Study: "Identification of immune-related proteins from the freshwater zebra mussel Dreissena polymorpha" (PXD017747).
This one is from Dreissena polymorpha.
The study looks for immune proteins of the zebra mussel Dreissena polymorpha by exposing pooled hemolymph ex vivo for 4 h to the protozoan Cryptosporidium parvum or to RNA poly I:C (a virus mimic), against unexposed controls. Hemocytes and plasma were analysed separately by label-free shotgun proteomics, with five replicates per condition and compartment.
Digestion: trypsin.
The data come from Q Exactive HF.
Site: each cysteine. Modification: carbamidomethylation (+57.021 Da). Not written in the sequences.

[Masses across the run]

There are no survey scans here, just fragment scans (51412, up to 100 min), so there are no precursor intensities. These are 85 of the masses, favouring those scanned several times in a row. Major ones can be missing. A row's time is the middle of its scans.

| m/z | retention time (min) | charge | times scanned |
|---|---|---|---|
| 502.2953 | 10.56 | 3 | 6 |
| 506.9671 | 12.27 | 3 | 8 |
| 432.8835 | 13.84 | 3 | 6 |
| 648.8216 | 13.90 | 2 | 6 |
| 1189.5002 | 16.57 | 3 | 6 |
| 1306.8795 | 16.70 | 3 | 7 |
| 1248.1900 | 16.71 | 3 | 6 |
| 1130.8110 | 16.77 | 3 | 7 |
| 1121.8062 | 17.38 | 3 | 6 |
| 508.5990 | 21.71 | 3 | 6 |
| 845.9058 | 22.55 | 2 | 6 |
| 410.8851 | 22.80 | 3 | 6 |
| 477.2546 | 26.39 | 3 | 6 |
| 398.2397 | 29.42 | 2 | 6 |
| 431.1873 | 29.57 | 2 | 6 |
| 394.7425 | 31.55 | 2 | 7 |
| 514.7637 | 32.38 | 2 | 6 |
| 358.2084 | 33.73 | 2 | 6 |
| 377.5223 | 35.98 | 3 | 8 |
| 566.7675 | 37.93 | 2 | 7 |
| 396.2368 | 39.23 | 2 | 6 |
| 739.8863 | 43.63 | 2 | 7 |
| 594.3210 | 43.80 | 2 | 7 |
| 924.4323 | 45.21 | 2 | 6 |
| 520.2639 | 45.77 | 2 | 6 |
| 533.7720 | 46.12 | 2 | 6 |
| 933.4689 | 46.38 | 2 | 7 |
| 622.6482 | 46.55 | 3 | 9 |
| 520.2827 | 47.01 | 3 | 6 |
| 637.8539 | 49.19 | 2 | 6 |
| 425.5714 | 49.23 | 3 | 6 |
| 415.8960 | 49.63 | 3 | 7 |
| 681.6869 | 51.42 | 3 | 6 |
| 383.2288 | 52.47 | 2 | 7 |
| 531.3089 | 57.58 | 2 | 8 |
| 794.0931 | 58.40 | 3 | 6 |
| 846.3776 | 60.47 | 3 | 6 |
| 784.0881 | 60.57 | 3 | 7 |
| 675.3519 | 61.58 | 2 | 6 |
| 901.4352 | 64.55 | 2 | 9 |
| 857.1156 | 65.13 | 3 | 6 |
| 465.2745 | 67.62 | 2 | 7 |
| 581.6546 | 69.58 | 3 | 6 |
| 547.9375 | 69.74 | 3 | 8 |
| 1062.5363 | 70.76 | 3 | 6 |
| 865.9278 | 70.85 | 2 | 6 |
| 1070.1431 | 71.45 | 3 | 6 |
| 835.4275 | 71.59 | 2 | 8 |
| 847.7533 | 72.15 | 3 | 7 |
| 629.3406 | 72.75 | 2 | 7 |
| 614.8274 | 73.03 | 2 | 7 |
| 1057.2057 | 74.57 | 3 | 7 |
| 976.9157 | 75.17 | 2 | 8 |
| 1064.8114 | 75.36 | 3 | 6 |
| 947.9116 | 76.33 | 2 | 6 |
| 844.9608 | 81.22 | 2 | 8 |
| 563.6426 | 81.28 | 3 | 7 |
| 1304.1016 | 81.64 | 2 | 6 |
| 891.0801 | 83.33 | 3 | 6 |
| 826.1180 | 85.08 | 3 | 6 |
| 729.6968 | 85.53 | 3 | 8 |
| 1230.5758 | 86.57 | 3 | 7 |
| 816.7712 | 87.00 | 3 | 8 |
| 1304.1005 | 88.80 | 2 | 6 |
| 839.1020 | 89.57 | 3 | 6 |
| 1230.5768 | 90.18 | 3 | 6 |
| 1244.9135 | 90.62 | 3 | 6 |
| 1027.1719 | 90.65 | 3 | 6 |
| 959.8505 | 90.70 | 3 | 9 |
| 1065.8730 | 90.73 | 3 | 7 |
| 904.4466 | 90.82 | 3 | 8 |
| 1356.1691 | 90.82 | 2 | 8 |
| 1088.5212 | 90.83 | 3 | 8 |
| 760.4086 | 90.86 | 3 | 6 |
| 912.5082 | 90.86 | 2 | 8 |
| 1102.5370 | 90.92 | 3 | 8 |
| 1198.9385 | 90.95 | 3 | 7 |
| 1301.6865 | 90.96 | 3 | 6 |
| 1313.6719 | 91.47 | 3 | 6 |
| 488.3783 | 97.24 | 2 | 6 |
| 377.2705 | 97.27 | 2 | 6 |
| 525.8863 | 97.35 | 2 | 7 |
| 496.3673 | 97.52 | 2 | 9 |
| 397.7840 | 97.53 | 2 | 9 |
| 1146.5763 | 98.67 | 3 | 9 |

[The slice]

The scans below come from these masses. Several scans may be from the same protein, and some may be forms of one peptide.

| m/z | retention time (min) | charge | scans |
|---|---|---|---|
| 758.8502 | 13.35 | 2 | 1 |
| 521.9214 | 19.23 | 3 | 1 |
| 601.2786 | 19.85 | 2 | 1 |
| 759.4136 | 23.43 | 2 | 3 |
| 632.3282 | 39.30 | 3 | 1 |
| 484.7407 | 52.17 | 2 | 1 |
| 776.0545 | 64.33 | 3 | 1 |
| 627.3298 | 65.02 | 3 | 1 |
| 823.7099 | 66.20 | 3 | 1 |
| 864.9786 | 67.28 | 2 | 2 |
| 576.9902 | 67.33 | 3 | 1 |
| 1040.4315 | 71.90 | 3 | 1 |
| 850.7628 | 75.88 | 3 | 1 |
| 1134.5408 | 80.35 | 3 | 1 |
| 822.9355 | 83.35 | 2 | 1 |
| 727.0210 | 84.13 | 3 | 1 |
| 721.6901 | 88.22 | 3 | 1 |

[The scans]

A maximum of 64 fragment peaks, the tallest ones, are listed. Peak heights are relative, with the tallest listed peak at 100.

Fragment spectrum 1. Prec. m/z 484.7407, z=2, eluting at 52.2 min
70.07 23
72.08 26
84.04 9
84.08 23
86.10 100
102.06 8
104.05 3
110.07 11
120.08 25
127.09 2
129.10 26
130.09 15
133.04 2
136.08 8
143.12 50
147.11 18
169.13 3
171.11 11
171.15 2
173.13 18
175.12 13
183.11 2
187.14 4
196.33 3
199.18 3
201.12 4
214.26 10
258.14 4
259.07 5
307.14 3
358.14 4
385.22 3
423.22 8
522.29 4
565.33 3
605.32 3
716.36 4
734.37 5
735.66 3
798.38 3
Best match: GLEM(ox)VFEK
Estimated probability: 0.95
Alternatives: -
From: Uncharacterized protein (DPMN_062233, A0A9D4C997)
Annotation: imm(L/I) (86.10), a2 (143.12), y1-H2O (129.10), imm(V) (72.08), imm(F) (120.08), imm(K-NH3) (84.08), y1 (147.11), y1-NH3 (130.09), b2 (171.11), imm(E-H2O) (84.04), imm(E) (102.06), y3 (423.22), y6-CH4SO (734.37), y2-H2O (258.14), y4 (522.29), y5-CH4SO (605.32), imm(M) (104.05), y6 (798.38)

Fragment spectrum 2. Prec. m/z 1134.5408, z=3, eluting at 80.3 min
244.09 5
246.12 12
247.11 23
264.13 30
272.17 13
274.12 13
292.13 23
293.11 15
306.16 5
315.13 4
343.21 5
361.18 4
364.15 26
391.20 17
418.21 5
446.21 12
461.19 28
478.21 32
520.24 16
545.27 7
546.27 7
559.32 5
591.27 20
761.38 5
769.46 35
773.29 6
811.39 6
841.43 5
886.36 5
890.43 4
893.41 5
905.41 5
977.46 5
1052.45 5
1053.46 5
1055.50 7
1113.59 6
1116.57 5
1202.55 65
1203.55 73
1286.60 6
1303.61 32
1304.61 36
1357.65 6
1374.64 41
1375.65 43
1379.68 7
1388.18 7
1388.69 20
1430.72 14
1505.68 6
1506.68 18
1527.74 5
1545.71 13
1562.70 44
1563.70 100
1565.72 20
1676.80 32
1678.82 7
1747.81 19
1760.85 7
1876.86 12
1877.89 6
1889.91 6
Best match: QYWFPAN(deam)YVVELESKDESTENTPLGNLQK selected as M+1
Estimated probability: 0.70
Alternatives: QYWFPANYVVELESKDESTENTPLGNLQK selected as M+2, 0.20
From: phosphoinositide phospholipase C (DPMN_174369, A0A9D4E664)
Annotation (best match): y7 (769.46), b3 (478.21), a2 (264.13), b3-NH3 (461.19), b2 (292.13), y25²⁺ (1388.69), y13 (1430.72), b2-H2O (274.12), y16 (1760.85), y25-H2O²⁺ (1379.68), y17 (1889.91), y10 (1113.59), y14-H2O (1527.74), y5 (559.32), b8-H2O (1053.46), b16-NH3²⁺ (977.46)

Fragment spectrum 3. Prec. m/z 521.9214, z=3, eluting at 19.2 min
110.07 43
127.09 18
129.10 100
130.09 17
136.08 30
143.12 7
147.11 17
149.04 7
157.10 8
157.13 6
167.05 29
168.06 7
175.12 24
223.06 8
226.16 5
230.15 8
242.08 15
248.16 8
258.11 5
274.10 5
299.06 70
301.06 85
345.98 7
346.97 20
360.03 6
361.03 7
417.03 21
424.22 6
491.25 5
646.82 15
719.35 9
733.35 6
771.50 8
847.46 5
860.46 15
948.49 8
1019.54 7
Best match: VGDSGEATKVEENTK
Estimated probability: 0.99
Alternatives: -
From: CAAX prenyl protease (DPMN_052559, A0A9D4CJW7)
Annotation: a2 (129.10), y1 (147.11), y1-NH3 (130.09), y12²⁺ (646.82), y6 (719.35), y2-H2O (230.15), y8 (948.49), y2 (248.16), b2 (157.10), y9 (1019.54), y7²⁺ (424.22), internal GEA (258.11), y4 (491.25), y7 (847.46), internal SGE (274.10)

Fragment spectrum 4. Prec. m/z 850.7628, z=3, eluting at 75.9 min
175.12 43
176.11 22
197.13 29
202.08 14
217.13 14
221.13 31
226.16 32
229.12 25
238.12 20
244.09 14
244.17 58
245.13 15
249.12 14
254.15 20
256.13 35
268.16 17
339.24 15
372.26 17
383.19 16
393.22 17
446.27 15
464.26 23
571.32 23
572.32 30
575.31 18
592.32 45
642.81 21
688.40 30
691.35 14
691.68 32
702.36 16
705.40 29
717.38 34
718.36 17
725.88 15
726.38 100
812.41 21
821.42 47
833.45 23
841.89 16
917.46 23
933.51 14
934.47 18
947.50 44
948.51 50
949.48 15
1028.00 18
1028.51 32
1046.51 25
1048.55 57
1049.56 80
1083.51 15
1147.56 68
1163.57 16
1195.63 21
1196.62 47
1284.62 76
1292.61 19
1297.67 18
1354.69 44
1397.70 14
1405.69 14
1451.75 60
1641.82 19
Best match: LGPVEGLQDPFLHTENDIEIASR
Estimated probability: 0.99
Alternatives: -
From: protein-serine/threonine phosphatase (DPMN_001665, A0A9D4RT92)
Annotation: y11 (1284.62), y10 (1147.56), y14²⁺ (821.42), y1 (175.12), y9-H2O (1028.51), y6 (688.40), y9 (1046.51), y8 (917.46), y11²⁺ (642.81), y14-H2O²⁺ (812.41), internal GPV (254.15), y14 (1641.82), y18²⁺ (1028.00), y5 (575.31), b3 (268.16), internal GPVE (383.19), b13²⁺ (702.36), y2-NH3 (245.13), y19-H2O²⁺ (1083.51), y4 (446.27), y12 (1397.70)

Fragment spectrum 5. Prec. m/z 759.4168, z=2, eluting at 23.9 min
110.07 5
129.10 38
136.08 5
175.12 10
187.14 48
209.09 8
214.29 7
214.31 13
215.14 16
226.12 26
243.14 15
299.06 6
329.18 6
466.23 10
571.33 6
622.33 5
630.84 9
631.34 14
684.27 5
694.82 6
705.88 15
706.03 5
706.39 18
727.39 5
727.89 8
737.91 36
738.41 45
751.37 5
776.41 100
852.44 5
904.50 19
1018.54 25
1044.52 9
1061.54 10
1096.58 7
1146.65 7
Best match: not identified

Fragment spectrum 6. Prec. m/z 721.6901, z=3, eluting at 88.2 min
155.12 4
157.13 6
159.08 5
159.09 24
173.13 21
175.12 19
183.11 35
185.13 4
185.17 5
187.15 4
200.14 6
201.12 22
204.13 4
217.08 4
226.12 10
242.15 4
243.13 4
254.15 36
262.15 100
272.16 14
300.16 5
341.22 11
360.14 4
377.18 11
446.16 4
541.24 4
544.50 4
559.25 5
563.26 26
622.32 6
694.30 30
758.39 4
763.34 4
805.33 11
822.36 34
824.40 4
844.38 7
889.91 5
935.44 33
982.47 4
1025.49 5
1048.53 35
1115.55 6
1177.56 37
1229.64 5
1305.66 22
Best match: LSALDDGWKELLQMWDSR
Estimated probability: 0.99
Alternatives: -
From: Uncharacterized protein (DPMN_099614, A0A9D4LE84)
Annotation: y2 (262.15), y9 (1177.56), b3-H2O (254.15), y8 (1048.53), b2-H2O (183.11), y6 (822.36), y7 (935.44), y5 (694.30), y4 (563.26), imm(W) (159.09), b2 (201.12), y10 (1305.66), a2 (173.13), y1 (175.12), b3 (272.16), y6-NH3 (805.33), y3 (377.18), b10 (1115.55), internal AL-CO (157.13), internal ALD (300.16), y17²⁺ (1025.49), internal SA (159.08), y14²⁺ (889.91), internal AL (185.13), internal EL (243.13)

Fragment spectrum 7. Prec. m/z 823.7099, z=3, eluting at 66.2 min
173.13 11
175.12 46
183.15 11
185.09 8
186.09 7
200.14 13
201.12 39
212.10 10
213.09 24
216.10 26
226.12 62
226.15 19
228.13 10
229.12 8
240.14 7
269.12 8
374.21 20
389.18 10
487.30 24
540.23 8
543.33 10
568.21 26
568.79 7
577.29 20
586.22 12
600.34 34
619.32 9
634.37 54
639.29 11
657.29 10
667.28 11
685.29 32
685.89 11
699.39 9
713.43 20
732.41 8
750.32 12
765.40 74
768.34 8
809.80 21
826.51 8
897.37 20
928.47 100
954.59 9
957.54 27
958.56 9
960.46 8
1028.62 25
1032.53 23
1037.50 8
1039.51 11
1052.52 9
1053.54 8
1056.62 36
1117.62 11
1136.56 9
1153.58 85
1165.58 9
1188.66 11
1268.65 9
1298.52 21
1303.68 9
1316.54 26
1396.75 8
Best match: EFGDHVTEGQTDPQYMFLAQR
Estimated probability: 0.90
Alternatives: -
From: Uncharacterized protein (DPMN_099614, A0A9D4LE84)
Annotation: y7 (928.47), y9 (1153.58), y6 (765.40), internal PQ (226.12), y5 (634.37), y1 (175.12), internal VT (201.12), b6 (685.29), b12 (1316.54), b5-H2O (568.21), y4 (487.30), internal DP (213.09), b12-H2O (1298.52), b8-H2O (897.37), y3 (374.21), y9²⁺ (577.29), b5 (586.22), b6-H2O (667.28), y8-NH3 (1039.51), internal VT-CO (173.13), internal PQY (389.18), a6 (657.29), y9-NH3 (1136.56), b7-H2O (768.34), internal DP-CO (185.09), internal GQ (186.09), y9-NH3²⁺ (568.79)

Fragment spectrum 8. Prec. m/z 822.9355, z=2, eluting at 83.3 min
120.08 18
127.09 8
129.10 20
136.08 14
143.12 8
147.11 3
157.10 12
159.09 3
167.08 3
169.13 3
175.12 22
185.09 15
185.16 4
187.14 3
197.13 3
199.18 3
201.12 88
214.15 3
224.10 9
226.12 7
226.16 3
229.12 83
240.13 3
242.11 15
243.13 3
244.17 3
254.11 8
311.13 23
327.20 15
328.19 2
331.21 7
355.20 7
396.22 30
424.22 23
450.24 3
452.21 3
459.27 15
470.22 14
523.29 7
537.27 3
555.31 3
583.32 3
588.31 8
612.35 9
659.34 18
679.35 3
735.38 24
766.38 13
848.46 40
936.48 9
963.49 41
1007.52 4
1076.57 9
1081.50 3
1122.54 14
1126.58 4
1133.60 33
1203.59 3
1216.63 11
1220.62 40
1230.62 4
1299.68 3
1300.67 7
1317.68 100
Best match: DLVPSGLDLFEQGVR
Estimated probability: 0.99
Alternatives: -
From: Sulfide:quinone oxidoreductase, mitochondrial (DPMN_095650, A0A9D4L8D2)
Annotation: y12 (1317.68), a2 (201.12), b2 (229.12), y8 (963.49), y7 (848.46), y11 (1220.62), y10 (1133.60), y6 (735.38), y1 (175.12), internal GV-CO (129.10), imm(F) (120.08), y12²⁺ (659.34), internal PS (185.09), internal PSG (242.11), y4 (459.27), internal PSGLD (470.22), internal GV (157.10), internal PSG-H2O (224.10), y9 (1076.57), y5 (588.31), internal PSGL (355.20), y3 (331.21), internal VP (197.13), internal PS-H2O (167.08), internal VP-CO (169.13), b3 (328.19)

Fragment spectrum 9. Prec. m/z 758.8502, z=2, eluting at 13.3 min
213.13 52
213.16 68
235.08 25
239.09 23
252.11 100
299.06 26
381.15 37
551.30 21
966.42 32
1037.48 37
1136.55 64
Best match: NHEVANADDAHAPR
Estimated probability: 0.90
Alternatives: -
From: EamA domain-containing protein (DPMN_128305, A0A9D4JWA4)
Annotation: b2 (252.11), y11 (1136.55), y10 (1037.48), b3 (381.15), y9 (966.42), b2-NH3 (235.08), y5 (551.30)

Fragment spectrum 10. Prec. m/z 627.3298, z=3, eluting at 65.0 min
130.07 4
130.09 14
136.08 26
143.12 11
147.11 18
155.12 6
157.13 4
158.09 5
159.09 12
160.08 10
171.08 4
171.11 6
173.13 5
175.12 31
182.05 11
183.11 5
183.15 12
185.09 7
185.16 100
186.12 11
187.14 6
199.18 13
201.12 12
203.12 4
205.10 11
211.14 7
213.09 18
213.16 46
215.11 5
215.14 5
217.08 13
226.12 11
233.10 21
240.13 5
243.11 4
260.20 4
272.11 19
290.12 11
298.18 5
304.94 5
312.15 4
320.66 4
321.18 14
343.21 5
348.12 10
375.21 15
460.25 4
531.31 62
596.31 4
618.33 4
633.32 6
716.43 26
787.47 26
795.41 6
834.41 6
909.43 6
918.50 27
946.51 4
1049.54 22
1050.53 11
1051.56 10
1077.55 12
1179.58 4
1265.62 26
Best match: IVMTGISEMMAGKPLSSK
Estimated probability: 0.99
Alternatives: -
From: Sulfide:quinone oxidoreductase, mitochondrial (DPMN_095650, A0A9D4L8D2)
Annotation: a2 (185.16), y5 (531.31), b2 (213.16), y9 (918.50), y12 (1265.62), y7 (716.43), y8 (787.47), y10 (1049.54), internal MT (233.10), internal MTG-H2O (272.11), y1 (147.11), y1-NH3 (130.09), y3 (321.18), internal SE (217.08), internal IS (201.12), internal PL-CO (183.15), internal GK (186.12), internal MTG (290.12), internal GI-CO (143.12), internal MT-CO (205.10), internal SEM (348.12), internal PL (211.14), internal GI (171.11), y16²⁺ (834.41), y12²⁺ (633.32), internal PLS (298.18), internal IS-CO (173.13), internal IS-H2O (183.11)

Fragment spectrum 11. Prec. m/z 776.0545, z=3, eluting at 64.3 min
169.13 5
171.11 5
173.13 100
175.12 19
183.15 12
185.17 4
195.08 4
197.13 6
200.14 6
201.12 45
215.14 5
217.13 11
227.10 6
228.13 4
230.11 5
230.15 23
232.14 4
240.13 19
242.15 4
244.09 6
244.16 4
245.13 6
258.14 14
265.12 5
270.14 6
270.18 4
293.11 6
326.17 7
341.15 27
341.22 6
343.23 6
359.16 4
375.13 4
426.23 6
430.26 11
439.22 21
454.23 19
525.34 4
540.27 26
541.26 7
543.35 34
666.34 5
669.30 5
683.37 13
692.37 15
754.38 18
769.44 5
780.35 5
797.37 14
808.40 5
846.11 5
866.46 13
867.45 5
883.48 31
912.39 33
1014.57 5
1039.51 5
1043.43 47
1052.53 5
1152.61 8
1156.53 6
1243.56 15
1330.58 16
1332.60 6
Best match: TVTKIPENISSIMDQETYEK
Estimated probability: 0.99
Alternatives: -
From: CAAX prenyl protease (DPMN_052559, A0A9D4CJW7)
Annotation: a2 (173.13), y8 (1043.43), b2 (201.12), b5 (543.35), y7 (912.39), b8 (883.48), internal PEN (341.15), y4 (540.27), internal TK (230.15), y3 (439.22), internal IPEN (454.23), y11 (1330.58), y10 (1243.56), y2-H2O (258.14), y6 (797.37), b8-NH3 (866.46), internal IM-CO (217.13), b4 (430.26), b11-H2O (1152.61), internal PENIS (541.26), internal IM (245.13), internal YE (293.11), internal TKI (343.23), internal NI-CO (200.14), y9 (1156.53), internal EN (244.09), internal PE (227.10), y6-NH3 (780.35), y5 (669.30), internal TY (265.12), b7 (769.44), b5-H2O (525.34), internal MDQ (375.13), internal NI (228.13), internal QET (359.16)

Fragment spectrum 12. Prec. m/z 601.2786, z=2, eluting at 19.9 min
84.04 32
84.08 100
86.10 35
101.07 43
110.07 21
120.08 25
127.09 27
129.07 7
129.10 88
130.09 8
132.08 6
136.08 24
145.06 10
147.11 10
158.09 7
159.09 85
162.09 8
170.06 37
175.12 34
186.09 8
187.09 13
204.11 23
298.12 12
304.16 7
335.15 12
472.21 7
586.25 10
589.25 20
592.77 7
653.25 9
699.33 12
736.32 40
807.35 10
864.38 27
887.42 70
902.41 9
Best match: WQSTINHCR
Estimated probability: 0.99
Alternatives: -
From: phosphoinositide phospholipase C (DPMN_174369, A0A9D4E664)
Annotation: imm(W) (159.09), y7 (887.42), imm(Q) (101.07), imm(L/I) (86.10), y1 (175.12), imm(Q-NH3) (84.04), imm(H) (110.07), y5 (699.33), y2 (335.15), b2-NH3 (298.12), y4 (586.25), y1-NH3 (158.09), p-NH3²⁺ (592.77), y3 (472.21)

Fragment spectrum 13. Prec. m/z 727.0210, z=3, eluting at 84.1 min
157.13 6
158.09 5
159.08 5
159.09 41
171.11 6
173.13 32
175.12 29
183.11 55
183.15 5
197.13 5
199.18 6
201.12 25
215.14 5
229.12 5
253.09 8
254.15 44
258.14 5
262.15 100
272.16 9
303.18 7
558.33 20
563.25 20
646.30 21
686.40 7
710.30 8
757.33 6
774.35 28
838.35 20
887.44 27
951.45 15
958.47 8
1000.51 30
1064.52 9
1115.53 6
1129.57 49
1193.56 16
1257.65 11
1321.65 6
Against scan 6, this peptide measures about 15.99 Da heavier. The peaks in common include scan 6's b2, b3, b10, y1 and y2. Moved by the same mass: scan 6's y5 to 710.30, y6 to 838.35, y8 to 1064.52, y9 to 1193.56, y10 to 1321.65.
Best match: LSALDDGWKELLQM(ox)WDSR
Estimated probability: 0.99
Alternatives: -
From: Uncharacterized protein (DPMN_099614, A0A9D4LE84)
Annotation: y2 (262.15), b2-H2O (183.11), y9-CH4SO (1129.57), b3-H2O (254.15), imm(W) (159.09), a2 (173.13), y8-CH4SO (1000.51), y1 (175.12), y6-CH4SO (774.35), y7-CH4SO (887.44), b2 (201.12), y5-CH4SO (646.30), y6 (838.35), y9 (1193.56), y10-CH4SO (1257.65), b3 (272.16), y8 (1064.52), y5 (710.30), y10 (1321.65), b10 (1115.53), internal KE (258.14), internal LD (229.12), y1-NH3 (158.09), internal SA (159.08)

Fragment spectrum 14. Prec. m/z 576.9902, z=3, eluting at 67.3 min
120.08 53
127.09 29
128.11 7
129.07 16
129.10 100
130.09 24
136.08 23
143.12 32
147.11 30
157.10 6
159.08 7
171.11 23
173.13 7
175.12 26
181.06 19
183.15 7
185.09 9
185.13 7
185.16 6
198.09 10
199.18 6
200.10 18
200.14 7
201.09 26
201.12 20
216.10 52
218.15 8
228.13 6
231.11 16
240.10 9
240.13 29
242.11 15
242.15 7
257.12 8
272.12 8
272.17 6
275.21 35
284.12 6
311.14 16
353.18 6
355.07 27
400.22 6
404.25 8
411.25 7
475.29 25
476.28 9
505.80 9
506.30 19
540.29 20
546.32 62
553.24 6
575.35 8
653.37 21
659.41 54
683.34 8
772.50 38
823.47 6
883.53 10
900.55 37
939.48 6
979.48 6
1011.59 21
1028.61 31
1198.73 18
Best match: (ac)-ASQTTGIQQLLAAEKK
Estimated probability: 0.99
Alternatives: -
From: V-type proton ATPase subunit G (DPMN_153134, A0A9D4FIW9)
Annotation: y1-H2O (129.10), y5 (546.32), y6 (659.41), y7 (772.50), y8 (900.55), y2 (275.21), y9 (1028.61), y1 (147.11), b2 (201.09), y4 (475.29), y1-NH3 (130.09), y9-NH3 (1011.59), y9-NH3²⁺ (506.30), y11 (1198.73), b3-H2O (311.14), y8-NH3 (883.53), y9-H2O²⁺ (505.80), b7-H2O (683.34), y3 (404.25), internal AAE (272.12), internal TGIQ (400.22)

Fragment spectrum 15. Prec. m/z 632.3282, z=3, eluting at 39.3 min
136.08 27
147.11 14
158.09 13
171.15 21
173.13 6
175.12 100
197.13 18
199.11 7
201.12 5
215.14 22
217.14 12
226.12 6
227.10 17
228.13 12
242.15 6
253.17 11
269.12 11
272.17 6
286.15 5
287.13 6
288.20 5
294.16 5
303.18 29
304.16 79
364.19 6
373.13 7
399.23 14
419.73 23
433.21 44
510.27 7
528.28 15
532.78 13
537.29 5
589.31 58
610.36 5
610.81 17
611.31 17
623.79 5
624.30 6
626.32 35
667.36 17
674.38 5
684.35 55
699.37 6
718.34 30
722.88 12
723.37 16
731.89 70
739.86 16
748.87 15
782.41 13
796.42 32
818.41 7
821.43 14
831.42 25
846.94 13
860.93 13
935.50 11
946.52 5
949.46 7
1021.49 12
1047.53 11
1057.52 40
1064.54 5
Best match: ELREPGRPELGLDEER
Estimated probability: 0.99
Alternatives: -
From: EamA domain-containing protein (DPMN_128305, A0A9D4JWA4)
Annotation: y1 (175.12), y2 (304.16), b13²⁺ (731.89), b10²⁺ (589.31), y12²⁺ (684.35), y3 (433.21), y9 (1057.52), p-H2O³⁺ (626.32), b14²⁺ (796.42), y6 (718.34), y7 (831.42), b7²⁺ (419.73), a2 (215.14), internal EP (227.10), b13-NH3²⁺ (723.37), y13-H2O²⁺ (739.86), y13²⁺ (748.87), b4 (528.28), b3 (399.23), b7-NH3 (821.43), b9²⁺ (532.78), y1-NH3 (158.09), b15²⁺ (860.93), b13-H2O²⁺ (722.88), b8 (935.50), b9-NH3 (1047.53), b4-H2O (510.27), internal EP-CO (199.11), y14-NH3²⁺ (818.41), y2-NH3 (287.13), y2-H2O (286.15), b12²⁺ (674.38), b9 (1064.54)

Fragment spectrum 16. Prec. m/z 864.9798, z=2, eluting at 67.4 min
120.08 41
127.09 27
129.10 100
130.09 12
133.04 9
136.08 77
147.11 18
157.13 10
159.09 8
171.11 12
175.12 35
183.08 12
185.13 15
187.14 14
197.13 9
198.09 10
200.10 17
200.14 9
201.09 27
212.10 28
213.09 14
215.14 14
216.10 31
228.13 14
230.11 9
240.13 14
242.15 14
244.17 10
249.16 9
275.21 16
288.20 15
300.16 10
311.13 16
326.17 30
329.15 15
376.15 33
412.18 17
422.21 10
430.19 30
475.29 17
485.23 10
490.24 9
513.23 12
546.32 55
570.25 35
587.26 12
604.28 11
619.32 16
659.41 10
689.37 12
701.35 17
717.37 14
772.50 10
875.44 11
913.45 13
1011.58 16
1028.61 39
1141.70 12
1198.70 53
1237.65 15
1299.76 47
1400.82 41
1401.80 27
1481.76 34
Same neutral mass as scan 14, at another charge and at about the same time. Recurring here: that scan's b2, y1, y2, y4, y5, y6, y7 and y9.
Best match: (ac)-ASQTTGIQQLLAAEKK
Estimated probability: 0.99
Alternatives: -
From: V-type proton ATPase subunit G (DPMN_153134, A0A9D4FIW9)
Annotation: y1-H2O (129.10), y5 (546.32), y12 (1299.76), y13 (1400.82), y9 (1028.61), b6-H2O (570.25), b4 (430.19), b2 (201.09), y1 (147.11), b7 (701.35), b4-H2O (412.18), y4 (475.29), y9-NH3 (1011.58), y2 (275.21), b3-H2O (311.13), b12-NH3 (1237.65), b3 (329.15), y1-NH3 (130.09), b2-H2O (183.08), b5-H2O (513.23), y10 (1141.70), y6 (659.41), y7 (772.50)

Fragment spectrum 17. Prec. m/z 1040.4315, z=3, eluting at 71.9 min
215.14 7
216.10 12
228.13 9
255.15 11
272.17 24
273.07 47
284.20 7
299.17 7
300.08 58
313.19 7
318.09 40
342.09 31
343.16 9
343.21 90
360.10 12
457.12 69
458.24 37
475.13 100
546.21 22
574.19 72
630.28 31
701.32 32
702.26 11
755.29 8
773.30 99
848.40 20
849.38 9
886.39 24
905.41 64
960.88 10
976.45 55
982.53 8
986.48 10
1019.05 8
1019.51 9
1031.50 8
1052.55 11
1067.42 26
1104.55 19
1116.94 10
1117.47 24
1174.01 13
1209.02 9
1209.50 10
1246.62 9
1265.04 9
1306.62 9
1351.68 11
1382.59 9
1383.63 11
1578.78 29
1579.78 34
Best match: M(ox)CDDSDVAALVVDN(deam)GSGMCKAGFAGDDAPR selected as M+1
Estimated probability: 0.85
Alternatives: something unlisted, 0.15
From: Uncharacterized protein (DPMN_085239, A0A9D3YGI0)
Annotation: y3 (343.21), y9 (905.41), internal DDS-H2O (300.08), y10 (976.45), internal DDS (318.09), y4 (458.24), y7 (701.32), y6 (630.28), y2 (272.17), y8 (848.40), y11 (1104.55), y2-NH3 (255.15), b23²⁺ (1209.50), internal ALV (284.20)

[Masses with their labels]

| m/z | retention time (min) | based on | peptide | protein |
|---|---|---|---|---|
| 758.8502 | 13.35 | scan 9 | NHEVANADDAHAPR | EamA domain-containing protein (A0A9D4JWA4) |
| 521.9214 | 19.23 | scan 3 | VGDSGEATKVEENTK | CAAX prenyl protease (A0A9D4CJW7) |
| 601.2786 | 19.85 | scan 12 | WQSTINHCR | phosphoinositide phospholipase C (A0A9D4E664) |
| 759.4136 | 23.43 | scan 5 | unknown | - |
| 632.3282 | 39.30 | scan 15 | ELREPGRPELGLDEER | EamA domain-containing protein (A0A9D4JWA4) |
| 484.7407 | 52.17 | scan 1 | GLEM(ox)VFEK | Uncharacterized protein (A0A9D4C997) |
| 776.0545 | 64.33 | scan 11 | TVTKIPENISSIMDQETYEK | CAAX prenyl protease (A0A9D4CJW7) |
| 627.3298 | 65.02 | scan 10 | IVMTGISEMMAGKPLSSK | Sulfide:quinone oxidoreductase, mitochondrial (A0A9D4L8D2) |
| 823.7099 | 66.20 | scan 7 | EFGDHVTEGQTDPQYMFLAQR | Uncharacterized protein (A0A9D4LE84) |
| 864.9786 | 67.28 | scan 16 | (ac)-ASQTTGIQQLLAAEKK | V-type proton ATPase subunit G (A0A9D4FIW9) |
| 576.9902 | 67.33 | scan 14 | (ac)-ASQTTGIQQLLAAEKK | V-type proton ATPase subunit G (A0A9D4FIW9) |
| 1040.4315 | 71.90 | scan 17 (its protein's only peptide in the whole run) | M(ox)CDDSDVAALVVDN(deam)GSGMCKAGFAGDDAPR selected as M+1 | Uncharacterized protein (A0A9D3YGI0) (rests on one peptide) |
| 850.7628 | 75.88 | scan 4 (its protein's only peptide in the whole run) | LGPVEGLQDPFLHTENDIEIASR | protein-serine/threonine phosphatase (A0A9D4RT92) (rests on one peptide) |
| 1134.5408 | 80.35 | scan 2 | QYWFPAN(deam)YVVELESKDESTENTPLGNLQK selected as M+1 (uncertain) | phosphoinositide phospholipase C (A0A9D4E664) |
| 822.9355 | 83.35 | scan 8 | DLVPSGLDLFEQGVR | Sulfide:quinone oxidoreductase, mitochondrial (A0A9D4L8D2) |
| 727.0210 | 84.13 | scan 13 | LSALDDGWKELLQM(ox)WDSR | Uncharacterized protein (A0A9D4LE84) |
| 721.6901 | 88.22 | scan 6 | LSALDDGWKELLQMWDSR | Uncharacterized protein (A0A9D4LE84) |

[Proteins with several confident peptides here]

- Scans 2 and 12: 2 peptides of phosphoinositide phospholipase C (DPMN_174369, A0A9D4E664). These scans cover residues 74-82 and 313-341 of its 477 residues.
- Scans 3 and 11: 2 peptides of CAAX prenyl protease (DPMN_052559, A0A9D4CJW7). These scans cover residues 34-53 and 293-307 of its 462 residues.
- Scans 6, 7 and 13: 2 peptides of Uncharacterized protein (DPMN_099614, A0A9D4LE84). These scans cover residues 3-41 of its 81 residues.
- Scans 8 and 10: 2 peptides of Sulfide:quinone oxidoreductase, mitochondrial (DPMN_095650, A0A9D4L8D2). These scans cover residues 89-103 and 342-359 of its 438 residues.
- Scans 9 and 15: 2 peptides of EamA domain-containing protein (DPMN_128305, A0A9D4JWA4). These scans cover residues 76-89 and 359-374 of its 383 residues.